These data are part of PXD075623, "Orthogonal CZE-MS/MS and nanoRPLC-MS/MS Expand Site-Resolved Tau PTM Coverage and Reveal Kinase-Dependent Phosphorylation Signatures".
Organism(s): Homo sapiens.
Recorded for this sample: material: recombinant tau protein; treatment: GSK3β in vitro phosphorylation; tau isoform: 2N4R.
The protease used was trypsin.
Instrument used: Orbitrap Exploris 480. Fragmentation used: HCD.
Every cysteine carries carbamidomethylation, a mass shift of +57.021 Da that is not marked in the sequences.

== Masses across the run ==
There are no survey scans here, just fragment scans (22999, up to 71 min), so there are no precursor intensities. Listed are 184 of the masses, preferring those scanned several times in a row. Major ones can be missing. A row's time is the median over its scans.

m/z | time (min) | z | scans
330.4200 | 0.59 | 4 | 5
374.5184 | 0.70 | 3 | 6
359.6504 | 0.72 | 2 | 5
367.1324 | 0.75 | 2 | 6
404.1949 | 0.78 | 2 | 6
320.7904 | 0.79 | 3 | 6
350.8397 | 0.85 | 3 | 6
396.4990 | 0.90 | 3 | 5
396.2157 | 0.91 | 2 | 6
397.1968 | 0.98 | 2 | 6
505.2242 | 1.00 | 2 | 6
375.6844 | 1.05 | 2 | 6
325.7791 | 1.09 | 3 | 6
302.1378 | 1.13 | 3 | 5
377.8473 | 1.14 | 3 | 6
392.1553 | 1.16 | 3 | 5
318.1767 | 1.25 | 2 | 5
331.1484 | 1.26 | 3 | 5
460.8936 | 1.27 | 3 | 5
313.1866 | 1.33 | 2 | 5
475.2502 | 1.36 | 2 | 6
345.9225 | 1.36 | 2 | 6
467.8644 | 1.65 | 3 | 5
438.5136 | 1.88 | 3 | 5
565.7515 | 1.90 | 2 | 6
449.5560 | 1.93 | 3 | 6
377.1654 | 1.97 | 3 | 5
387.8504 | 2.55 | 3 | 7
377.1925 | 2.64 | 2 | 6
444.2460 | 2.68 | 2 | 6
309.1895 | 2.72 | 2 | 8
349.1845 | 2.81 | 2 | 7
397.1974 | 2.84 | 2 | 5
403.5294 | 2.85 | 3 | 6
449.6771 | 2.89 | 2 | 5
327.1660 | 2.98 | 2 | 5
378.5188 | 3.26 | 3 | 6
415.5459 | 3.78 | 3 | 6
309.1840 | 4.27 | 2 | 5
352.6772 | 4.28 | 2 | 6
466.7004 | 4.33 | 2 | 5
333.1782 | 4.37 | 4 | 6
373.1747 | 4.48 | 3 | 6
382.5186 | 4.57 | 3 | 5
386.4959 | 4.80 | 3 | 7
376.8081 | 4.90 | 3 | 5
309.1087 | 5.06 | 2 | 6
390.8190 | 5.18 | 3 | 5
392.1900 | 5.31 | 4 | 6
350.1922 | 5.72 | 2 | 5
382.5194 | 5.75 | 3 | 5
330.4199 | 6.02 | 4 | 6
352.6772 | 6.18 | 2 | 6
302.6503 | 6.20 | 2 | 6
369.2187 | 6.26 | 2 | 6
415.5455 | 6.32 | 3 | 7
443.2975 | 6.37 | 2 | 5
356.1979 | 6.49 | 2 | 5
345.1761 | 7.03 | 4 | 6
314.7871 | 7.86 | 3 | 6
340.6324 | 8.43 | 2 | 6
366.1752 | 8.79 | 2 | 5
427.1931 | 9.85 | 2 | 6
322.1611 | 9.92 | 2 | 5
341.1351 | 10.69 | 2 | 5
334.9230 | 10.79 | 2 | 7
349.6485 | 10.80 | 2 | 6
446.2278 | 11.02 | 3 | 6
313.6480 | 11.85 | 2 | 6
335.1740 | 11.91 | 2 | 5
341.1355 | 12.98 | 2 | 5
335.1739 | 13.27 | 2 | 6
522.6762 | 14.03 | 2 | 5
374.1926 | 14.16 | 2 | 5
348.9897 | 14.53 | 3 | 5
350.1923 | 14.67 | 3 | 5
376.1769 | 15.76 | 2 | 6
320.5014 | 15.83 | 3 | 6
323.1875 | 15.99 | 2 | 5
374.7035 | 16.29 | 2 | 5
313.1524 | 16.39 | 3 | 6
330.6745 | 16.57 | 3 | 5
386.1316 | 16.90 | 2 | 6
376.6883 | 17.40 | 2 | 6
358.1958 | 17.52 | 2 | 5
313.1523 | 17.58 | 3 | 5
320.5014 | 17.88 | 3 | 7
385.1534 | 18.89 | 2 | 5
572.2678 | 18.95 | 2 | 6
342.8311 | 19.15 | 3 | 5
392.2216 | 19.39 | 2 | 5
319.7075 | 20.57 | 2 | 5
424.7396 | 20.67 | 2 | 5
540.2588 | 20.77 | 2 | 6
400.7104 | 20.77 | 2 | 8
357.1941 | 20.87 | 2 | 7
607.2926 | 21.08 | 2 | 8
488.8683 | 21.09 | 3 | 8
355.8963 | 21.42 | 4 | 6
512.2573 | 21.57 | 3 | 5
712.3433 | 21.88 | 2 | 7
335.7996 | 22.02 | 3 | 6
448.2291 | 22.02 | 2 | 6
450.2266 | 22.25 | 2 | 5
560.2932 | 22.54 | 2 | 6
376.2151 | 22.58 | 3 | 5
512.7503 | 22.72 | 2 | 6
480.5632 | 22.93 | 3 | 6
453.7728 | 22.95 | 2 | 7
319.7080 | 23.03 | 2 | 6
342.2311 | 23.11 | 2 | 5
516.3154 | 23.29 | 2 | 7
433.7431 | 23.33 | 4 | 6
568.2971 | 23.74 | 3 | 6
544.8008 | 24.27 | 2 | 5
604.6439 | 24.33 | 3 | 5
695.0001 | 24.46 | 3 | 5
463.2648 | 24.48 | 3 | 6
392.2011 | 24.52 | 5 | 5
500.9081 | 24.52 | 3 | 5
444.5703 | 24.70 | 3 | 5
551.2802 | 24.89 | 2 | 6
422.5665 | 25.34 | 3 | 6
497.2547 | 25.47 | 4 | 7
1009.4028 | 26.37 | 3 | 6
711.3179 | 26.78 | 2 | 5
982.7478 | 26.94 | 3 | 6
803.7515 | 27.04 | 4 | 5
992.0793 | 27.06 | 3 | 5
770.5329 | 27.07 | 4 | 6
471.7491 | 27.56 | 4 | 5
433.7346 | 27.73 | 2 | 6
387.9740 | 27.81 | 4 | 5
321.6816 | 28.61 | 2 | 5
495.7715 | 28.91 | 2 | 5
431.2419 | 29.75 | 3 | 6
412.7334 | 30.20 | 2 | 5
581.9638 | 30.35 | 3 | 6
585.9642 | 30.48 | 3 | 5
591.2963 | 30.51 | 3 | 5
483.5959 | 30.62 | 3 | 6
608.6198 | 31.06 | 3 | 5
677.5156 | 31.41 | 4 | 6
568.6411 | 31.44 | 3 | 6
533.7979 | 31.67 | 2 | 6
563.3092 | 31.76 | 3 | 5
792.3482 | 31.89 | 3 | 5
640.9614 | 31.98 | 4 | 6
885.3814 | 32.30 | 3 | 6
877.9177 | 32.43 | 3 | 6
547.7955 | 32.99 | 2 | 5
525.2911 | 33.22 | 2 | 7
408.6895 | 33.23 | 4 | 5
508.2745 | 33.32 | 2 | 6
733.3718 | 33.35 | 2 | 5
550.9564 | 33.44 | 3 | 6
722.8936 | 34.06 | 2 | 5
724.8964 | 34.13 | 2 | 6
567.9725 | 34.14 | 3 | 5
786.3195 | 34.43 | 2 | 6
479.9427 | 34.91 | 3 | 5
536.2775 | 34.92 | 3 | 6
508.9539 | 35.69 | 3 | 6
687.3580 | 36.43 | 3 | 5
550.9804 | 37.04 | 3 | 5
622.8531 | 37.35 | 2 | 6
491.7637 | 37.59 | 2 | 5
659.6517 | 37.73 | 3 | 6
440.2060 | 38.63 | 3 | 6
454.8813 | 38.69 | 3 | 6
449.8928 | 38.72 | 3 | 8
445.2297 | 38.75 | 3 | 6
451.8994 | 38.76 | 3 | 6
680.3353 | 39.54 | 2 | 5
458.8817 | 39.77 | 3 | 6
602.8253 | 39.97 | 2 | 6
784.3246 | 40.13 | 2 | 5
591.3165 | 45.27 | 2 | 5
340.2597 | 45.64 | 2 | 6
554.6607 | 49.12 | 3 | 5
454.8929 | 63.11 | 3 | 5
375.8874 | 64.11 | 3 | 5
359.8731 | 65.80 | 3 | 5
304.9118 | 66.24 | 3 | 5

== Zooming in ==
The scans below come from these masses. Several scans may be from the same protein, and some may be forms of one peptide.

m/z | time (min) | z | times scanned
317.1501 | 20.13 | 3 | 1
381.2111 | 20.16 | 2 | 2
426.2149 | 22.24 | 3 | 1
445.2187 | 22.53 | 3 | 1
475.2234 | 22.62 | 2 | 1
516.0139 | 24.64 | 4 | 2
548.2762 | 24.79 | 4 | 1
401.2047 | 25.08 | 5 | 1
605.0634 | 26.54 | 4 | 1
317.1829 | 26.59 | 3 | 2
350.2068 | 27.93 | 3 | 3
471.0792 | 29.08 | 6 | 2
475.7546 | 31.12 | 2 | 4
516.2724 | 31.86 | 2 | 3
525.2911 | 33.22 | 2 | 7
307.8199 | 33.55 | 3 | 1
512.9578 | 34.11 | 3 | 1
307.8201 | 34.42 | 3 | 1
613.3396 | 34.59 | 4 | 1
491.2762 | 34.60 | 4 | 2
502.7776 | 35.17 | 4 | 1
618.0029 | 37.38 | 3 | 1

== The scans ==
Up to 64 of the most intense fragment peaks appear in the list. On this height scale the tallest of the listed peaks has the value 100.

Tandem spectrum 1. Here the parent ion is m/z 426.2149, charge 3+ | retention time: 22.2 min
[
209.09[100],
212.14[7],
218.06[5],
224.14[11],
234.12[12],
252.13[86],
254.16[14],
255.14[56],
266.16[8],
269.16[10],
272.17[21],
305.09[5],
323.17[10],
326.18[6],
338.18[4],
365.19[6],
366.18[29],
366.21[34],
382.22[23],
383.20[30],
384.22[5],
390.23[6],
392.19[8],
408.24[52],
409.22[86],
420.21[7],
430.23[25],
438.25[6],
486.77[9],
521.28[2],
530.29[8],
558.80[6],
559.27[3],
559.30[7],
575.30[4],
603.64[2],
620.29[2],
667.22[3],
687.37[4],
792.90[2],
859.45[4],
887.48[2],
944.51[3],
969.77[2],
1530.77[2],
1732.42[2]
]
Proposed peptide: CGSLGNIHHKPG (90%)
From: Microtubule-associated protein tau (MAPT, P10636)
Fragment ions:
  438.25 y4
  575.30 y5 +H
  859.45 y8 +GNI
  430.23 y8^2+
  486.77 y9^2+ +L
  530.29 y10^2+ +S
  558.80 y11^2+ +G
  218.06 b2 +CG
  305.09 b3 +S
  521.28 y10-18^2+
  420.21 p-18^3+
  559.30 y11^2+ iso1

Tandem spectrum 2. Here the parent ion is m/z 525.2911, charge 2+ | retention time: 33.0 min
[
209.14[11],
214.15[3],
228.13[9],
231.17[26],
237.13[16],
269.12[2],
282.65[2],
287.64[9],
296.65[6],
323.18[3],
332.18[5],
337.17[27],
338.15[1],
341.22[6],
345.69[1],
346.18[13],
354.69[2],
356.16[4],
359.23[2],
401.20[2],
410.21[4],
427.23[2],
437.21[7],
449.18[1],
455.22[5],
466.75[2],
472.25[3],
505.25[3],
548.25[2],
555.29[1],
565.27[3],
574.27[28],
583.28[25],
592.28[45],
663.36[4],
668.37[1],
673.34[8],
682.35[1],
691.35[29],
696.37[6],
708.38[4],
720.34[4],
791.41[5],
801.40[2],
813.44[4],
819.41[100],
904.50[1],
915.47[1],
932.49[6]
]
Proposed peptide: HVPGGGSVQIV (99%)
From: Microtubule-associated protein tau (MAPT, P10636)
Fragment ions:
  231.17 y2 +IV
  359.23 y3 +Q
  813.44 y9
  237.13 b2 +HV
  505.25 b6
  592.28 b7 +S
  296.65 b7^2+
  691.35 b8 +V
  346.18 b8^2+
  819.41 b9 +Q
  410.21 b9^2+
  932.49 b10 +I
  466.75 b10^2+
  341.22 y3-18
  574.27 b7-18
  287.64 b7-18^2+
  673.34 b8-18
  337.17 b8-18^2+
  801.40 b9-18
  401.20 b9-18^2+
  915.47 b10-17
  209.14 a2
  663.36 a8
  791.41 a9
  904.50 a10
  228.13 int VQ
  269.12 int PGGG
  356.16 int PGGGS
  455.22 int PGGGSV

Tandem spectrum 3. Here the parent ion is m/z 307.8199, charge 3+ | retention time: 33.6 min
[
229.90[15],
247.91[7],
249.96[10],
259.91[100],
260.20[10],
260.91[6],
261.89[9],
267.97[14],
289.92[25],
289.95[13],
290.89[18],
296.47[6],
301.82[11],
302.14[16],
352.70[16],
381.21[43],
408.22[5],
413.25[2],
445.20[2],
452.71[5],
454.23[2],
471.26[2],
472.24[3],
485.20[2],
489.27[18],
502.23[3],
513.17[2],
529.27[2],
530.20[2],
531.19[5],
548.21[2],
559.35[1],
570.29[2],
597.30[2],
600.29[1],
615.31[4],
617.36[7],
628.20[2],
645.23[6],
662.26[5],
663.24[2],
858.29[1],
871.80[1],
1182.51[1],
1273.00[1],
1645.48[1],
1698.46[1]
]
Proposed peptide: CGSKDNIK (99%)
From: Microtubule-associated protein tau (MAPT, P10636) (or a close relative)
Fragment ions:
  260.20 y2 +IK
  489.27 y4 +DN
  617.36 y5 +K
  352.70 y6^2+ +S
  381.21 y7^2+ +G
  548.21 b5
  662.26 b6 +N
  471.26 y4-18
  472.24 y4-17
  530.20 b5-18
  531.19 b5-17
  645.23 b6-17
  301.82 p-18^3+
  302.14 p-17^3+
  445.20 int SKDN

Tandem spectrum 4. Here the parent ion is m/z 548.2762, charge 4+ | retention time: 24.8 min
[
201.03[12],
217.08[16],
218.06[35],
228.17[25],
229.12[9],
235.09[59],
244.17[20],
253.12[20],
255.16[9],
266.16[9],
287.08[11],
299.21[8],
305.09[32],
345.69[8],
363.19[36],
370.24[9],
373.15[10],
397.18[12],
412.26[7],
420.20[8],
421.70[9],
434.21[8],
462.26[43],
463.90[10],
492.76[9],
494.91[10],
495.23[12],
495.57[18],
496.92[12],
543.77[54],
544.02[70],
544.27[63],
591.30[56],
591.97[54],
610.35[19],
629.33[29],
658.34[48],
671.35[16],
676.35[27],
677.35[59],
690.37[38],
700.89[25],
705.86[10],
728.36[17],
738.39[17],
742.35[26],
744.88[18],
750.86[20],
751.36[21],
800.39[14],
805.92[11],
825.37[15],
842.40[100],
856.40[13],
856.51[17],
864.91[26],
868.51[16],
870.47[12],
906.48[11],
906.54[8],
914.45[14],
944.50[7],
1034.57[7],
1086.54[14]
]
Proposed peptide: CGSLGNIHHKPGGGQVEVKSE (99%)
From: Microtubule-associated protein tau (MAPT, P10636)
Fragment ions:
  235.09 y2 +SE
  363.19 y3 +K
  462.26 y4 +V
  591.30 y5 +E
  690.37 y6 +V
  345.69 y6^2+
  1086.54 y11
  543.77 y11^2+
  676.35 y13^2+ +HK
  744.88 y14^2+ +H
  496.92 y14^3+
  629.33 y18^3+
  658.34 y19^3+ +S
  677.35 y20^3+ +G
  218.06 b2 +CG
  305.09 b3 +S
  420.20 b8^2+
  750.86 b15^2+
  800.39 b16^2+ +V
  864.91 b17^2+ +E
  914.45 b18^2+ +V
  217.08 y2-18
  287.08 b3-18
  742.35 b15-17^2+
  856.40 b17-17^2+
  544.02 p-17^4+
  228.17 int VK
  229.12 int VE
  266.16 int HK
  397.18 int PGGGQ
  544.27 p-17^4+ iso1
  751.36 b15^2+ iso1

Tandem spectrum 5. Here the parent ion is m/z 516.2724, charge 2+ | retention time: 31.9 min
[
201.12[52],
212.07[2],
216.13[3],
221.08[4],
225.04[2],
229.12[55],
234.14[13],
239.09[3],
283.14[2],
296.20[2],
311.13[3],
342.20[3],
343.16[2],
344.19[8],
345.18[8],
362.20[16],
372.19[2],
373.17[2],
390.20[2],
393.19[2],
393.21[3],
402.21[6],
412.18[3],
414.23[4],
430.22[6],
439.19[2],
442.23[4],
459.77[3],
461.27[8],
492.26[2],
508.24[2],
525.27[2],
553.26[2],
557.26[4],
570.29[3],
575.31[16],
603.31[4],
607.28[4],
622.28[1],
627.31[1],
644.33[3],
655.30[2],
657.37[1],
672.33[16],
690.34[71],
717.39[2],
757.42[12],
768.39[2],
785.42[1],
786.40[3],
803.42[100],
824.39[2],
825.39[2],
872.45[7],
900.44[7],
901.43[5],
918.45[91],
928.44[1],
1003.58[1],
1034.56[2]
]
Proposed peptide: LDLS(fo)NVQSK (90%)
From: Microtubule-associated protein tau (MAPT, P10636)
Fragment ions:
  234.14 y2 +SK
  362.20 y3 +Q
  461.27 y4 +V
  575.31 y5 +N
  690.34 y6 +S(fo)
  803.42 y7 +L
  402.21 y7^2+
  918.45 y8 +D
  229.12 b2 +LD
  342.20 b3 +L
  216.13 y2-18
  344.19 y3-18
  345.18 y3-17
  672.33 y6-18
  785.42 y7-18
  786.40 y7-17
  393.21 y7-18^2+
  900.44 y8-18
  901.43 y8-17
  553.26 b5-18
  201.12 a2
  343.16 int LS(fo)N
  442.23 int LS(fo)NV

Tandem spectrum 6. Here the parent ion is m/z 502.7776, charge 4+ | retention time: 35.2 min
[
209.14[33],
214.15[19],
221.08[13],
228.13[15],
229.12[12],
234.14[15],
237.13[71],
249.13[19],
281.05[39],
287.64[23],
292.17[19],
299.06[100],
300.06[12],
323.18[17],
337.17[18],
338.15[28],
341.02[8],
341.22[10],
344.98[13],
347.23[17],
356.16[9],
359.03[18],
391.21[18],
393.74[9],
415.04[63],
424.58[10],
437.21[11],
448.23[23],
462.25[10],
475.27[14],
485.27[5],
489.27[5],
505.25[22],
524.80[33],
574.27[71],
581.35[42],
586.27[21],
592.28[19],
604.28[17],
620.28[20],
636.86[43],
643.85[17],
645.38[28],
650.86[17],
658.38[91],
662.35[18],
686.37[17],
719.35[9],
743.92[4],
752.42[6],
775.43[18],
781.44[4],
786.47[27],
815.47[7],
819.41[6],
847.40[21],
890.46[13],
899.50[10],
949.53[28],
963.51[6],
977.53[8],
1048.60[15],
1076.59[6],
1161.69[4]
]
Proposed peptide: HVPGGGS(fo)VQIVYKPVDLSK (45%)
From: Microtubule-associated protein tau (MAPT, P10636), if the peptide is right
Fragment ions:
  234.14 y2 +SK
  347.23 y3 +L
  462.25 y4 +D
  658.38 y6 +PV
  786.47 y7 +K
  393.74 y7^2+
  949.53 y8 +Y
  475.27 y8^2+
  1048.60 y9 +V
  524.80 y9^2+
  1161.69 y10 +I
  581.35 y10^2+
  645.38 y11^2+ +Q
  752.42 y13^2+ +S(fo)V
  237.13 b2 +HV
  391.21 b4 +PG
  448.23 b5 +G
  505.25 b6 +G
  620.28 b7 +S(fo)
  719.35 b8 +V
  847.40 b9 +Q
  636.86 y11-17^2+
  743.92 y13-17^2+
  209.14 a2
  592.28 a7
  819.41 a9
  228.13 int VQ
  229.12 int DL
  292.17 int YK
  341.22 int VQI

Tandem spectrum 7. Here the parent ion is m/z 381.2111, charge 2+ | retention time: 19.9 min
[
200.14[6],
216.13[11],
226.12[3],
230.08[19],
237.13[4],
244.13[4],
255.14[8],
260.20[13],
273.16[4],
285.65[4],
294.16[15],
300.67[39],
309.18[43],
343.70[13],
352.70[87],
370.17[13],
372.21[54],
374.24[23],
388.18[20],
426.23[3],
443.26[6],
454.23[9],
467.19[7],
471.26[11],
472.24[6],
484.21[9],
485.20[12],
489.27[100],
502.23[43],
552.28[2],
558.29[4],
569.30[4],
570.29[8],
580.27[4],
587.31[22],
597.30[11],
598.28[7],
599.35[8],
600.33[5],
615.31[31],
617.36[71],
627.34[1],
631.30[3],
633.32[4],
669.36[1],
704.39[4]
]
Compared with scan 3, this peptide measures about 160.03 Da lighter. Shared peaks include scan 3's y2, y4, y5 and y6^2+. Moved by the same mass: scan 3's b5 to 388.18 (b4 here), b6 to 502.23 (b5 here).
Proposed peptide: GSKDNIK (99%)
From: Microtubule-associated protein tau (MAPT, P10636) (or a close relative)
Fragment ions:
  260.20 y2 +IK
  374.24 y3 +N
  489.27 y4 +D
  617.36 y5 +K
  309.18 y5^2+
  704.39 y6 +S
  352.70 y6^2+
  273.16 b3 +GSK
  388.18 b4 +D
  502.23 b5 +N
  615.31 b6 +I
  471.26 y4-18
  472.24 y4-17
  599.35 y5-18
  600.33 y5-17
  300.67 y5-17^2+
  343.70 y6-18^2+
  255.14 b3-18
  370.17 b4-18
  484.21 b5-18
  485.20 b5-17
  597.30 b6-18
  598.28 b6-17
  587.31 a6
  372.21 p-18^2+
  216.13 int SK
  230.08 int DN
  244.13 int KD

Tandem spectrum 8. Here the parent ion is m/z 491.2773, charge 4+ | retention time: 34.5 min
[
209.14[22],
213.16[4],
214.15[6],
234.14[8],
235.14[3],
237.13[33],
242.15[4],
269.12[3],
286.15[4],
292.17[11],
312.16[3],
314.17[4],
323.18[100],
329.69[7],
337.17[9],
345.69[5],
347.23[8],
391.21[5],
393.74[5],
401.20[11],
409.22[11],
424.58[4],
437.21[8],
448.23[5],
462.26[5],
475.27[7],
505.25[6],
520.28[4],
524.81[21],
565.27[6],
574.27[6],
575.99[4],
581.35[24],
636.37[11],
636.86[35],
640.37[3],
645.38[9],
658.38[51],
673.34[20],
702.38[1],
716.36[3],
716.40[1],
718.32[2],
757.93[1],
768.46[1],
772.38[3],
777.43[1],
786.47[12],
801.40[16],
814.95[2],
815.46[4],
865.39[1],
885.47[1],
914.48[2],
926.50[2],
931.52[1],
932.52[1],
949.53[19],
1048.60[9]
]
Proposed peptide: HVPGGGS(-h2o)VQIVYKPVDLSK (90%)
From: Microtubule-associated protein tau (MAPT, P10636)
Fragment ions:
  234.14 y2 +SK
  347.23 y3 +L
  462.26 y4 +D
  658.38 y6 +PV
  329.69 y6^2+
  786.47 y7 +K
  393.74 y7^2+
  949.53 y8 +Y
  475.27 y8^2+
  1048.60 y9 +V
  524.81 y9^2+
  581.35 y10^2+ +I
  645.38 y11^2+ +Q
  757.93 y14^2+ +GS(-h2o)V
  814.95 y16^2+ +GG
  575.99 y17^3+ +P
  237.13 b2 +HV
  391.21 b4 +PG
  448.23 b5 +G
  505.25 b6 +G
  574.27 b7 +S(-h2o)
  673.34 b8 +V
  337.17 b8^2+
  801.40 b9 +Q
  401.20 b9^2+
  914.48 b10 +I
  640.37 y6-18
  768.46 y7-18
  931.52 y8-18
  636.37 y11-18^2+
  636.86 y11-17^2+
  209.14 a2
  213.16 int IV
  214.15 int QI-28
  242.15 int QI
  269.12 int PGGG
  292.17 int YK
  312.16 int PVD
  437.21 int PGGGS(-h2o)V
  932.52 y8-18 iso1

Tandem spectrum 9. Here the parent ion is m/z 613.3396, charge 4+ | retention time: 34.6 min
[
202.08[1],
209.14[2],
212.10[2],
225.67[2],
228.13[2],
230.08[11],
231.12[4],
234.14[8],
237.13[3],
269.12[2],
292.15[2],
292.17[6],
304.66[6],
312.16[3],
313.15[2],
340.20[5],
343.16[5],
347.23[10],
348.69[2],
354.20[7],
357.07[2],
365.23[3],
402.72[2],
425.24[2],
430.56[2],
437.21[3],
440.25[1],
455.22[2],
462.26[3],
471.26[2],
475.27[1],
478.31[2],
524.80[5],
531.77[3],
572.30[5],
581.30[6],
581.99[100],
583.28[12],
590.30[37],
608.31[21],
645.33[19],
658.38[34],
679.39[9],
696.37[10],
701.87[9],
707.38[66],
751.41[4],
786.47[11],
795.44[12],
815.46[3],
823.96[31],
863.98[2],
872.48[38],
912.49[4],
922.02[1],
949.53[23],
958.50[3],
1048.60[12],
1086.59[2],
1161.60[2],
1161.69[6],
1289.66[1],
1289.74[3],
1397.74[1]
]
Compared with scan 8, the neutral mass is about 488.25 Da heavier. Recurring here: scan 8's y3, y4, y6, y7, y8, y8^2+, y9 and y9^2+. Moved by the same mass, divided by the ion's charge: that scan's b8 to 1161.60 (b12 here), b8^2+ to 581.30 (b12^2+ here), b9 to 1289.66 (b13 here), b9^2+ to 645.33 (b13^2+ here).
Proposed peptide: DNIKHVPGGGSVQIVYKPVDLSK (99%)
From: Microtubule-associated protein tau (MAPT, P10636)
Fragment ions:
  234.14 y2 +SK
  347.23 y3 +L
  462.26 y4 +D
  658.38 y6 +PV
  786.47 y7 +K
  949.53 y8 +Y
  475.27 y8^2+
  1048.60 y9 +V
  524.80 y9^2+
  1161.69 y10 +I
  1289.74 y11 +Q
  795.44 y15^2+
  823.96 y16^2+ +G
  872.48 y17^2+ +P
  581.99 y17^3+
  922.02 y18^2+ +V
  230.08 b2 +DN
  343.16 b3 +I
  471.26 b4 +K
  608.31 b5 +H
  304.66 b5^2+
  707.38 b6 +V
  354.20 b6^2+
  402.72 b7^2+ +P
  531.77 b11^2+
  1161.60 b12 +V
  581.30 b12^2+
  1289.66 b13 +Q
  645.33 b13^2+
  430.56 b13^3+
  701.87 b14^2+ +I
  751.41 b15^2+ +V
  863.98 y17-17^2+
  590.30 b5-18
  572.30 b12-18^2+
  202.08 a2
  679.39 a6
  209.14 int HV-28
  212.10 int PGG
  228.13 int NI
  237.13 int HV
  269.12 int PGGG
  292.17 int YK
  312.16 int PVD
  365.23 int KHV
  425.24 int PVDL
  440.25 int KPVD
  455.22 int PGGGSV
  478.31 int IKHV

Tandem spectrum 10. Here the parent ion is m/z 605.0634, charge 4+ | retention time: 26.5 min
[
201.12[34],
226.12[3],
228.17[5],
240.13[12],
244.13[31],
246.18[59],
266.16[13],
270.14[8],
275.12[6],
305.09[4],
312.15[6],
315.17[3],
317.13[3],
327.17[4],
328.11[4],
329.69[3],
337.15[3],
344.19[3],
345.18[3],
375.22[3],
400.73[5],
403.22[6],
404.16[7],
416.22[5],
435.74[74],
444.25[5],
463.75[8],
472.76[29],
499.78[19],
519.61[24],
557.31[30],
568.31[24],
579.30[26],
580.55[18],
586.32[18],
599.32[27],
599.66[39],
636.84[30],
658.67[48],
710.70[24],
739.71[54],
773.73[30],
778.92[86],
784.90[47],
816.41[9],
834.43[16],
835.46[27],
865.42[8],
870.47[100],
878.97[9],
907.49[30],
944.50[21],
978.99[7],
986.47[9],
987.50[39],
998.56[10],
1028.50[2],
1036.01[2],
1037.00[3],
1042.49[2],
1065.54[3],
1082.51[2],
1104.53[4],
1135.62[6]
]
Proposed peptide: VTSK(fo)CGSLGNIHHKPGGGQVEVK (90%)
From: Microtubule-associated protein tau (MAPT, P10636)
Fragment ions:
  246.18 y2 +VK
  375.22 y3 +E
  870.47 y9
  435.74 y9^2+
  998.56 y10 +K
  499.78 y10^2+
  1135.62 y11 +H
  568.31 y11^2+
  636.84 y12^2+ +H
  778.92 y15^2+ +GNI
  519.61 y15^3+
  835.46 y16^2+ +L
  557.31 y16^3+
  878.97 y17^2+ +S
  586.32 y17^3+
  907.49 y18^2+ +G
  987.50 y19^2+ +C
  658.67 y19^3+
  1065.54 y20^2+ +K(fo)
  710.70 y20^3+
  739.71 y21^3+ +S
  201.12 b2 +VT
  444.25 b4 +SK(fo)
  228.17 y2-18
  978.99 y19-17^2+
  270.14 b3-18
  226.12 int SK(fo)-18
  244.13 int SK(fo)
  266.16 int HK
  275.12 int HH
  305.09 int CGS
  315.17 int GSLG
  317.13 int K(fo)C
  327.17 int TSK(fo)-18
  345.18 int TSK(fo)
  403.22 int HHK
  404.16 int SK(fo)C

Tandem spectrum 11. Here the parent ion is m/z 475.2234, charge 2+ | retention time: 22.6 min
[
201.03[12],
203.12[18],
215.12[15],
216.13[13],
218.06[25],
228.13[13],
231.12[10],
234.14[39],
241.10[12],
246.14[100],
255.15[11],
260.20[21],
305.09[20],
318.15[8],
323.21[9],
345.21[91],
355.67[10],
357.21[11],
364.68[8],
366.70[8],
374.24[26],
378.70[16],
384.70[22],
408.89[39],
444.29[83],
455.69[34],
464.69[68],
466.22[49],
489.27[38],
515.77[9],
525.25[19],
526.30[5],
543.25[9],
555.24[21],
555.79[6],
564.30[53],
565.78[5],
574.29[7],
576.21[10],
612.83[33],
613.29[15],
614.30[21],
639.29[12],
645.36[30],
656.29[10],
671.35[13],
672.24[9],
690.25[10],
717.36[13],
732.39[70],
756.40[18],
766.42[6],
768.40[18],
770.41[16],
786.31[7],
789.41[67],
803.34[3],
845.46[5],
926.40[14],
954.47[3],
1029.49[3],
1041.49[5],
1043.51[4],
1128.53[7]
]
Against scan 3, this peptide measures about 27.99 Da heavier. Recurring here: that scan's y2 and y4. Moved by the same mass, divided by the ion's charge: scan 3's b5 to 576.21, b6 to 690.25, y5 to 645.36, y6^2+ to 366.70.
Proposed peptide: CGSK(fo)DNIK (90%)
From: Microtubule-associated protein tau (MAPT, P10636) (or a close relative)
Fragment ions:
  260.20 y2 +IK
  374.24 y3 +N
  489.27 y4 +D
  645.36 y5 +K(fo)
  732.39 y6 +S
  366.70 y6^2+
  789.41 y7 +G
  218.06 b2 +CG
  305.09 b3 +S
  576.21 b5 +K(fo)D
  690.25 b6 +N
  803.34 b7 +I
  357.21 y3-17
  672.24 b6-18
  786.31 b7-17
  466.22 p-18^2+

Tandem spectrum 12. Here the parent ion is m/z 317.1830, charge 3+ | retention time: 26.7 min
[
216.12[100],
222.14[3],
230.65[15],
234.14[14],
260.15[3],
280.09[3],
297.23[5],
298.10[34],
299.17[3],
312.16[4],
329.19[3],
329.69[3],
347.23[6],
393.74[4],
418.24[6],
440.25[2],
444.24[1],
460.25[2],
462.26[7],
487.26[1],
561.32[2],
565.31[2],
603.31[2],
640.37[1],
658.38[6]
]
Compared with scan 9, this peptide measures about 1500.80 Da lighter. Recurring here: that scan's y2, y3, y4 and y6.
Proposed peptide: YKPVDLSK (99%)
From: Microtubule-associated protein tau (MAPT, P10636)
Fragment ions:
  234.14 y2 +SK
  347.23 y3 +L
  462.26 y4 +D
  561.32 y5 +V
  658.38 y6 +P
  329.69 y6^2+
  393.74 y7^2+ +K
  603.31 b5
  444.24 y4-18
  640.37 y6-18

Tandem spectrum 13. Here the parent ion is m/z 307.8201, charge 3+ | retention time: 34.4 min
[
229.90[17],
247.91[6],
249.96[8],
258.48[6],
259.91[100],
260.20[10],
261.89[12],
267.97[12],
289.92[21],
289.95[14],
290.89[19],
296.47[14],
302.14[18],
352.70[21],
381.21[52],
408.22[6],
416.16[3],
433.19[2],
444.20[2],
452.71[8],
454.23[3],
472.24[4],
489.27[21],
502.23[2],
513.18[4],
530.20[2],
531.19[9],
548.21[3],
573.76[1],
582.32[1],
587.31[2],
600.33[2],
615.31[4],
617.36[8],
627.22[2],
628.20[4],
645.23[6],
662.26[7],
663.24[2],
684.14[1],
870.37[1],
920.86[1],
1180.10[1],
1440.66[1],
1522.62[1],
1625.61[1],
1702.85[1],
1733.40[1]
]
Same precursor as scan 3. Recurring here: scan 3's b5, b6, y2, y4, y5, y6^2+ and y7^2+.
Proposed peptide: CGSKDNIK (99%)
From: Microtubule-associated protein tau (MAPT, P10636) (or a close relative)
Fragment ions:
  260.20 y2 +IK
  489.27 y4 +DN
  617.36 y5 +K
  352.70 y6^2+ +S
  381.21 y7^2+ +G
  433.19 b4
  548.21 b5 +D
  662.26 b6 +N
  472.24 y4-17
  600.33 y5-17
  416.16 b4-17
  530.20 b5-18
  531.19 b5-17
  645.23 b6-17
  302.14 p-17^3+

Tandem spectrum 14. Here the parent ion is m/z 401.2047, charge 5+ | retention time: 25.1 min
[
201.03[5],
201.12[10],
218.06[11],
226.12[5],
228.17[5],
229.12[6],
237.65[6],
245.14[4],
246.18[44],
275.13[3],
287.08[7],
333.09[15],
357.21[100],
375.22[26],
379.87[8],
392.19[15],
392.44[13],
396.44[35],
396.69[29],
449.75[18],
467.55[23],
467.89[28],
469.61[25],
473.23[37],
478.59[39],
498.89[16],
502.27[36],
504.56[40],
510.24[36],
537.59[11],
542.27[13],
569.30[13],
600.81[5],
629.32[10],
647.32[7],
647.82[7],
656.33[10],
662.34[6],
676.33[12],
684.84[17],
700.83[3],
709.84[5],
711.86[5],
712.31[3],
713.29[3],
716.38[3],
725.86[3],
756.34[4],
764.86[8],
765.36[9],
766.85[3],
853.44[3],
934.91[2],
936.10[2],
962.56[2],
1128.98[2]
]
Proposed peptide: CGS(fo)LGNIHHKPGGGQVEVK (35%)
From: Microtubule-associated protein tau (MAPT, P10636), if the peptide is right
Fragment ions:
  246.18 y2 +VK
  375.22 y3 +E
  237.65 y4^2+ +V
  218.06 b2 +CG
  333.09 b3 +S(fo)
  700.83 b14^2+
  467.55 b14^3+
  764.86 b15^2+ +Q
  510.24 b15^3+
  228.17 y2-18
  357.21 y3-18
  853.44 y9-17
  712.31 b7-18
  713.29 b7-17
  756.34 b15-17^2+
  467.89 b14^3+ iso1
  765.36 b15^2+ iso1

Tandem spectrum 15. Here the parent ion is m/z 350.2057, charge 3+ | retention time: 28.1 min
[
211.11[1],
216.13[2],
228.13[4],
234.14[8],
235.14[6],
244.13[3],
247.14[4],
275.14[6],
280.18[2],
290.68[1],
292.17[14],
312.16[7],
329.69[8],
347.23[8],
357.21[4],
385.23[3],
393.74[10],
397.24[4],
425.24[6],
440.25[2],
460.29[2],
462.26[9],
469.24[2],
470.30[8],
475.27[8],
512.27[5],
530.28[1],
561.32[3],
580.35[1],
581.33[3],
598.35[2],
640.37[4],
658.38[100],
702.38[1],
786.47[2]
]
Against scan 12, the neutral mass is about 99.07 Da heavier. The peaks in common include that scan's y2, y3, y4, y5, y6, y6^2+ and y7^2+. Shifted by that mass: scan 12's b5 to 702.38 (b6 here).
Proposed peptide: VYKPVDLSK (99%)
From: Microtubule-associated protein tau (MAPT, P10636)
Fragment ions:
  234.14 y2 +SK
  347.23 y3 +L
  462.26 y4 +D
  561.32 y5 +V
  658.38 y6 +P
  329.69 y6^2+
  786.47 y7 +K
  393.74 y7^2+
  475.27 y8^2+ +Y
  702.38 b6
  216.13 y2-18
  640.37 y6-18
  385.23 y7-17^2+
  235.14 a2
  292.17 int YK
  312.16 int PVD
  425.24 int PVDL
  440.25 int KPVD
  512.27 int PVDLS

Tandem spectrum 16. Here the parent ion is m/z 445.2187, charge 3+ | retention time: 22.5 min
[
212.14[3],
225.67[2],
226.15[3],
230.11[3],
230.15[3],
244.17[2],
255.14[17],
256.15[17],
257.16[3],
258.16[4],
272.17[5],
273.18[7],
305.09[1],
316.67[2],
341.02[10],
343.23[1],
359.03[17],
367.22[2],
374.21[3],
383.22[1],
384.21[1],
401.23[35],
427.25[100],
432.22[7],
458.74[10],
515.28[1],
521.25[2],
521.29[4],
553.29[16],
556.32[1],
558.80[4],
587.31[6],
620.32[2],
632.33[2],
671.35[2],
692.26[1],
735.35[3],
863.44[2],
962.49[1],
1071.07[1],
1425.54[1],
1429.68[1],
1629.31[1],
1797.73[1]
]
Compared with scan 1, the neutral mass is about 57.01 Da heavier. Shared peaks include that scan's b3. Shifted by that mass, divided by the ion's charge: scan 1's y5 to 632.33 (y6 here), y8^2+ to 458.74 (y9^2+ here), y9^2+ to 515.28 (y10^2+ here), y10^2+ to 558.80 (y11^2+ here), y11^2+ to 587.31 (y12^2+ here).
Proposed peptide: CGSLGNIHHKPGG (90%)
From: Microtubule-associated protein tau (MAPT, P10636)
Fragment ions:
  230.11 y3 +PGG
  632.33 y6 +HHK
  316.67 y6^2+
  458.74 y9^2+ +GNI
  515.28 y10^2+ +L
  558.80 y11^2+ +S
  587.31 y12^2+ +G
  305.09 b3 +CGS

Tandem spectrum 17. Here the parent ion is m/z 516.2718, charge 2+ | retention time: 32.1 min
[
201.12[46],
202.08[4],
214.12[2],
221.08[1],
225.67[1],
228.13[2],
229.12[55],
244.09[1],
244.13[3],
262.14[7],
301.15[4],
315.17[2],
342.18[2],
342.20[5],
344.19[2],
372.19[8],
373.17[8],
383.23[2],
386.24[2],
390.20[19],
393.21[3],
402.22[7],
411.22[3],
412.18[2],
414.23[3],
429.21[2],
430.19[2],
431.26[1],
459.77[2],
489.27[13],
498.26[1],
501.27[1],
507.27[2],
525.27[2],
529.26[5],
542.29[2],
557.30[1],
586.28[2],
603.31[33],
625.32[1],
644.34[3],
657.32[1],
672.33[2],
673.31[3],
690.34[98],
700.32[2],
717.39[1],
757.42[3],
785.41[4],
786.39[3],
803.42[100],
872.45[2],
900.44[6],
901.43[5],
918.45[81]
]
Same precursor as scan 5 and at about the same time. A modification may sit on another residue here, which would move the fragments between the two sites. Recurring here: that scan's b2, b3, y6, y7, y7^2+ and y8.
Proposed peptide: LDLSNVQS(fo)K (90%)
From: Microtubule-associated protein tau (MAPT, P10636)
Fragment ions:
  262.14 y2 +S(fo)K
  390.20 y3 +Q
  489.27 y4 +V
  603.31 y5 +N
  690.34 y6 +S
  803.42 y7 +L
  402.22 y7^2+
  918.45 y8 +D
  229.12 b2 +LD
  342.20 b3 +L
  244.13 y2-18
  372.19 y3-18
  373.17 y3-17
  586.28 y5-17
  672.33 y6-18
  673.31 y6-17
  785.41 y7-18
  786.39 y7-17
  393.21 y7-18^2+
  900.44 y8-18
  901.43 y8-17
  411.22 b4-18
  525.27 b5-18
  625.32 b6-17
  201.12 a2
  507.27 p-18^2+
  202.08 int SN
  214.12 int NV
  228.13 int VQ
  244.09 int QS(fo)
  301.15 int SNV
  315.17 int LSN
  342.18 int NVQ
  414.23 int LSNV
  429.21 int SNVQ
  430.19 int DLSN

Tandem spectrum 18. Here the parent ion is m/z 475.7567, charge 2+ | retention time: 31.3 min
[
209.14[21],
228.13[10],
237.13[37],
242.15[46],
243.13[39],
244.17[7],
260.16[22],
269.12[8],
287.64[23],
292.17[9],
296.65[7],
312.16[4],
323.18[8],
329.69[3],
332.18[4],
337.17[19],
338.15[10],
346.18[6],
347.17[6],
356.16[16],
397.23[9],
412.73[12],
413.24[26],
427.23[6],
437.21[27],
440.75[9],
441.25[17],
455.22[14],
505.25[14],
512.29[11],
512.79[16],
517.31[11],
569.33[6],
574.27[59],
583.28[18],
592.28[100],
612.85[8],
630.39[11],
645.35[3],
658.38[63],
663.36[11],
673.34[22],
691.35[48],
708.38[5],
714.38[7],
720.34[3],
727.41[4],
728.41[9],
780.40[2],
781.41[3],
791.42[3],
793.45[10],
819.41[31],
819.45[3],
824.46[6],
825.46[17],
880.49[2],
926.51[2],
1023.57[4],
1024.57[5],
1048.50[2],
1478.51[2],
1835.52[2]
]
Relative to scan 2, this peptide measures about 99.07 Da lighter. Shared peaks include that scan's b2, b6, b7, b7^2+, b8, b8^2+ and b9. Shifted by that mass: that scan's y3 to 260.16 (y2 here), y9 to 714.38 (y8 here).
Proposed peptide: HVPGGGSVQI (99%)
From: Microtubule-associated protein tau (MAPT, P10636)
Fragment ions:
  260.16 y2 +QI
  714.38 y8
  237.13 b2 +HV
  505.25 b6
  592.28 b7 +S
  296.65 b7^2+
  691.35 b8 +V
  346.18 b8^2+
  819.41 b9 +Q
  242.15 y2-18
  243.13 y2-17
  574.27 b7-18
  287.64 b7-18^2+
  673.34 b8-18
  337.17 b8-18^2+
  209.14 a2
  663.36 a8
  791.42 a9
  228.13 int VQ
  269.12 int PGGG
  356.16 int PGGGS
  455.22 int PGGGSV

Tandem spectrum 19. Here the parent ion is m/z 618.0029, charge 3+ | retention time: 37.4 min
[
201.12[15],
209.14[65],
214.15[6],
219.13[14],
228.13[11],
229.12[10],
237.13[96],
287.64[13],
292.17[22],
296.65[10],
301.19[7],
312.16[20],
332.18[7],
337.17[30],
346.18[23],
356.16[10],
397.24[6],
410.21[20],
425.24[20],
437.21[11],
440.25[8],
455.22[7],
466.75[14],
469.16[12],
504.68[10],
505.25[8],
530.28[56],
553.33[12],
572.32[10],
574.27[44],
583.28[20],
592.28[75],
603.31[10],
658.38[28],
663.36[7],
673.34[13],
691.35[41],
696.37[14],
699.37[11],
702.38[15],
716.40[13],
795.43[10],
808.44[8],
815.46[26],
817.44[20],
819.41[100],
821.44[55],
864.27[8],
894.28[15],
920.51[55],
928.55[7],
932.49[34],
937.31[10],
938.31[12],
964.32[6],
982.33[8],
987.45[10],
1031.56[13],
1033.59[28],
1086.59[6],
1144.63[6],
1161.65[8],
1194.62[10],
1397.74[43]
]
Compared with scan 2, this peptide measures about 802.42 Da heavier. Shared peaks include scan 2's b7, b7^2+, b8, b8^2+, b9, b9^2+, b10 and b10^2+. Moved by the same mass: that scan's y2 to 1033.59 (y9 here), y3 to 1161.65 (y10 here).
Proposed peptide: HVPGGGSVQIVYKPVDLS (99%)
From: Microtubule-associated protein tau (MAPT, P10636)
Fragment ions:
  219.13 y2 +LS
  530.28 y5 +PVD
  658.38 y6 +K
  821.44 y7 +Y
  920.51 y8 +V
  1033.59 y9 +I
  1161.65 y10 +Q
  808.44 y16^2+
  237.13 b2 +HV
  505.25 b6
  592.28 b7 +S
  296.65 b7^2+
  691.35 b8 +V
  346.18 b8^2+
  819.41 b9 +Q
  410.21 b9^2+
  932.49 b10 +I
  466.75 b10^2+
  1031.56 b11 +V
  1194.62 b12 +Y
  817.44 b16^2+
  201.12 y2-18
  1144.63 y10-17
  572.32 y10-18^2+
  574.27 b7-18
  287.64 b7-18^2+
  673.34 b8-18
  337.17 b8-18^2+
  209.14 a2
  663.36 a8
  228.13 int VQ
  229.12 int DL
  292.17 int YK
  312.16 int PVD
  356.16 int PGGGS
  425.24 int PVDL
  440.25 int KPVD
  455.22 int PGGGSV

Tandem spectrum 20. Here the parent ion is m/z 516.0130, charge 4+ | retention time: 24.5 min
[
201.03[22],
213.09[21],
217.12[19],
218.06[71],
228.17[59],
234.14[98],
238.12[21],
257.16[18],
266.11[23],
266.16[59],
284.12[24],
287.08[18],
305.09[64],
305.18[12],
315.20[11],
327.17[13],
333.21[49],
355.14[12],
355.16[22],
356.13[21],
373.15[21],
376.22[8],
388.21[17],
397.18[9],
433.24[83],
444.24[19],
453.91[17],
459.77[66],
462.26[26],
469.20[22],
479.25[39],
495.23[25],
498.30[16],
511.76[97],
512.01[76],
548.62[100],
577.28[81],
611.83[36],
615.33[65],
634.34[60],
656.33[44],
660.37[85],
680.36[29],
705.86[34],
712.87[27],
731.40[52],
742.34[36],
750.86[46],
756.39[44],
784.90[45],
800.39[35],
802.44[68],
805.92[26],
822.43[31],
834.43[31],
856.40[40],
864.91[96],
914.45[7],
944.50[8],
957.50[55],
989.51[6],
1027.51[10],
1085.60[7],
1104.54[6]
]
Against scan 4, the neutral mass is about 129.05 Da lighter. The peaks in common include that scan's b2, b3, b15^2+, b16^2+, b17^2+ and b18^2+. Shifted by that mass, divided by the ion's charge: scan 4's y5 to 462.26 (y4 here), y11 to 957.50 (y10 here), y11^2+ to 479.25 (y10^2+ here), y13^2+ to 611.83 (y12^2+ here), y14^2+ to 680.36 (y13^2+ here).
Proposed peptide: CGSLGNIHHKPGGGQVEVKS (99%)
From: Microtubule-associated protein tau (MAPT, P10636)
Fragment ions:
  234.14 y2 +KS
  333.21 y3 +V
  462.26 y4 +E
  957.50 y10
  479.25 y10^2+
  1085.60 y11 +K
  611.83 y12^2+ +H
  680.36 y13^2+ +H
  453.91 y13^3+
  822.43 y16^2+ +GNI
  548.62 y16^3+
  615.33 y18^3+ +SL
  634.34 y19^3+ +G
  218.06 b2 +CG
  305.09 b3 +S
  1104.54 b10
  750.86 b15^2+
  800.39 b16^2+ +V
  864.91 b17^2+ +E
  914.45 b18^2+ +V
  217.12 y2-17
  315.20 y3-18
  444.24 y4-18
  287.08 b3-18
  742.34 b15-17^2+
  856.40 b17-17^2+
  511.76 p-17^4+
  228.17 int VK
  266.16 int HK
  388.21 int IHH
  397.18 int PGGGQ
  512.01 p-17^4+ iso1

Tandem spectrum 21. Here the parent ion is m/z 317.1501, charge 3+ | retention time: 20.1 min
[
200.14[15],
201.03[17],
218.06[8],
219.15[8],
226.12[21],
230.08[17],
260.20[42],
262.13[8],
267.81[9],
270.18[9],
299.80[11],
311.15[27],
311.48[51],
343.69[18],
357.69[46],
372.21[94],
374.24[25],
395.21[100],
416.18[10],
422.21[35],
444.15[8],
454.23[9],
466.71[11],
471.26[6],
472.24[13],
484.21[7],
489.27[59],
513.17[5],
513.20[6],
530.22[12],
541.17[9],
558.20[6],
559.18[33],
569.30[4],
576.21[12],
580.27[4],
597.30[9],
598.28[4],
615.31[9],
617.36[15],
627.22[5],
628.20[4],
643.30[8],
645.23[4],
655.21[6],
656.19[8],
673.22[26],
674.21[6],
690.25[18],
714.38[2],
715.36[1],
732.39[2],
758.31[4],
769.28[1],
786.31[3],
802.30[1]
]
Same neutral mass as scan 11, in a different charge state, but 2 min earlier. A modification may sit on another residue here, which would move the fragments between the two sites. Shared peaks include that scan's b2, b5, b6, y2, y3, y4 and y6.
Proposed peptide: CGS(fo)KDNIK (90%)
From: Microtubule-associated protein tau (MAPT, P10636) (or a close relative)
Fragment ions:
  260.20 y2 +IK
  374.24 y3 +N
  489.27 y4 +D
  617.36 y5 +K
  732.39 y6 +S(fo)
  395.21 y7^2+ +G
  218.06 b2 +CG
  576.21 b5 +S(fo)KD
  690.25 b6 +N
  471.26 y4-18
  472.24 y4-17
  714.38 y6-18
  715.36 y6-17
  357.69 y6-18^2+
  444.15 b4-17
  558.20 b5-18
  559.18 b5-17
  673.22 b6-17
  786.31 b7-17
  311.15 p-18^3+
  311.48 p-17^3+
  230.08 int DN
  416.18 int GS(fo)KD

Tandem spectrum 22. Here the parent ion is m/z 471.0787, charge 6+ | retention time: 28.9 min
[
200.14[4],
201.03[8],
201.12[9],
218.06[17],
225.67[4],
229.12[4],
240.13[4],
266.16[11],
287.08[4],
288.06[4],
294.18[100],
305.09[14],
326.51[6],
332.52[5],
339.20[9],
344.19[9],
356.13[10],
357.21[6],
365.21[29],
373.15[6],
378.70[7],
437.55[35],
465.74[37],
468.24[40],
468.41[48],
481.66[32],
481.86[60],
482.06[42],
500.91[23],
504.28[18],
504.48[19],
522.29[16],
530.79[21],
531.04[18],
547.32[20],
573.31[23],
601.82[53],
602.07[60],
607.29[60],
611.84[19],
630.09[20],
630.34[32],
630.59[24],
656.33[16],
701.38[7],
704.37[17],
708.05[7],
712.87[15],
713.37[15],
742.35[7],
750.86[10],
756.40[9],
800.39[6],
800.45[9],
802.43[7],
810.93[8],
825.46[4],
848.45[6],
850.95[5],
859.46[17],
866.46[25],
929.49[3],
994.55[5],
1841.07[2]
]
Against scan 4, this peptide measures about 631.35 Da heavier. Recurring here: scan 4's b2, b3, b15^2+ and b16^2+. Moved by the same mass, divided by the ion's charge: that scan's y2 to 866.46 (y7 here), y3 to 994.55 (y8 here), y11^2+ to 859.46 (y16^2+ here).
Proposed peptide: CGSLGNIHHKPGGGQVEVKSEKLDFK (90%)
From: Microtubule-associated protein tau (MAPT, P10636)
Fragment ions:
  294.18 y2 +FK
  522.29 y4 +LD
  866.46 y7 +SEK
  994.55 y8 +K
  547.32 y9^2+ +V
  365.21 y9^3+
  611.84 y10^2+ +E
  810.93 y15^2+
  859.46 y16^2+ +P
  573.31 y16^3+
  218.06 b2 +CG
  305.09 b3 +S
  750.86 b15^2+
  500.91 b15^3+
  800.39 b16^2+ +V
  504.28 y4-18
  848.45 y7-18
  850.95 y16-17^2+
  287.08 b3-18
  742.35 b15-17^2+
  468.24 p-17^6+
  339.20 int EVK-18
  357.21 int EVK
  468.41 p-17^6+ iso1

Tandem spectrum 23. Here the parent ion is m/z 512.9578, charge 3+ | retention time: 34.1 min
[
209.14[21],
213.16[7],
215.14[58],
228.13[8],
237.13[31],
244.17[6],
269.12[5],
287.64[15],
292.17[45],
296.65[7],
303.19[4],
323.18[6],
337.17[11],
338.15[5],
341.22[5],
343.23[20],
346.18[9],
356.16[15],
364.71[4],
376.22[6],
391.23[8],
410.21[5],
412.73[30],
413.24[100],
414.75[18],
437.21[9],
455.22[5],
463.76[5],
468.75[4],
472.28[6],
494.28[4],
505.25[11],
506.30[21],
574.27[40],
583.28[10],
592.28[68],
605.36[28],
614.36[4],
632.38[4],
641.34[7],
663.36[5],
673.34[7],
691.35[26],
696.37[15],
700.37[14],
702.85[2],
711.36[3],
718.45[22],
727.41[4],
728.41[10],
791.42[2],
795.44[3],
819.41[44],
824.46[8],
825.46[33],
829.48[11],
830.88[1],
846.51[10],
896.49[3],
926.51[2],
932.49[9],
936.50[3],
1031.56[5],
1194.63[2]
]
Compared with scan 19, this peptide measures about 315.14 Da lighter. Recurring here: that scan's b7^2+, b8, b8^2+, b9, b9^2+, b10, b11 and b12. Moved by the same mass: scan 19's y5 to 215.14 (y2 here), y6 to 343.23 (y3 here), y7 to 506.30 (y4 here), y8 to 605.36 (y5 here), y9 to 718.45 (y6 here).
Proposed peptide: HVPGGGSVQIVYKPV (99%)
From: Microtubule-associated protein tau (MAPT, P10636)
Fragment ions:
  215.14 y2 +PV
  343.23 y3 +K
  506.30 y4 +Y
  605.36 y5 +V
  303.19 y5^2+
  718.45 y6 +I
  846.51 y7 +Q
  237.13 b2 +HV
  505.25 b6
  592.28 b7 +S
  296.65 b7^2+
  691.35 b8 +V
  346.18 b8^2+
  819.41 b9 +Q
  410.21 b9^2+
  932.49 b10 +I
  1031.56 b11 +V
  1194.63 b12 +Y
  829.48 y7-17
  574.27 b7-18
  287.64 b7-18^2+
  673.34 b8-18
  337.17 b8-18^2+
  209.14 a2
  663.36 a8
  791.42 a9
  213.16 int IV
  228.13 int VQ
  269.12 int PGGG
  292.17 int YK
  341.22 int VQI
  356.16 int PGGGS
  376.22 int IVY
  391.23 int VYK
  455.22 int PGGGSV

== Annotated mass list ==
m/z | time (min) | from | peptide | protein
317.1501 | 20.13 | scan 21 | CGS(fo)KDNIK | MAPT (or a close relative)
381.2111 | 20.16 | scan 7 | GSKDNIK | MAPT (or a close relative)
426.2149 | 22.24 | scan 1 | CGSLGNIHHKPG | MAPT
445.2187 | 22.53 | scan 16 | CGSLGNIHHKPGG | MAPT
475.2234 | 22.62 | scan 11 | CGSK(fo)DNIK | MAPT (or a close relative)
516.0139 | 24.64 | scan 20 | CGSLGNIHHKPGGGQVEVKS | MAPT
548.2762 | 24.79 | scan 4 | CGSLGNIHHKPGGGQVEVKSE | MAPT
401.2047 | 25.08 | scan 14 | CGS(fo)LGNIHHKPGGGQVEVK (only a guess) | MAPT, if the peptide is right
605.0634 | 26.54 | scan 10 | VTSK(fo)CGSLGNIHHKPGGGQVEVK | MAPT
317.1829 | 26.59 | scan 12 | YKPVDLSK | MAPT
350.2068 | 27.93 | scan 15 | VYKPVDLSK | MAPT
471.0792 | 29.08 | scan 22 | CGSLGNIHHKPGGGQVEVKSEKLDFK | MAPT
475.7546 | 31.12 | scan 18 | HVPGGGSVQI | MAPT
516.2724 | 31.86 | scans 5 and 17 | LDLSNVQS(fo)K | MAPT
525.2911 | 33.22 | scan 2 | HVPGGGSVQIV | MAPT
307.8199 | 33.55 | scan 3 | CGSKDNIK | MAPT (or a close relative)
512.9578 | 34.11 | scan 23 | HVPGGGSVQIVYKPV | MAPT
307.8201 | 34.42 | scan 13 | CGSKDNIK | MAPT (or a close relative)
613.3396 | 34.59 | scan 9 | DNIKHVPGGGSVQIVYKPVDLSK | MAPT
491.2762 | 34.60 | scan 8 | HVPGGGS(-h2o)VQIVYKPVDLSK | MAPT
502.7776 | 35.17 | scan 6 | HVPGGGS(fo)VQIVYKPVDLSK (only a guess) | MAPT, if the peptide is right
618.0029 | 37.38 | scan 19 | HVPGGGSVQIVYKPVDLS | MAPT

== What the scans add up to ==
- Scans 1, 2, 3, 4, 5, 7, 8, 9, 10, 11, 12, 13, 15, 16, 17, 18, 19, 20, 21, 22 and 23: 17 peptides of Microtubule-associated protein tau (MAPT, P10636). These scans cover residues 599-664 of its 758 residues. 2 of the peptides could also come from a close relative. Scans 6 and 14 may belong here too.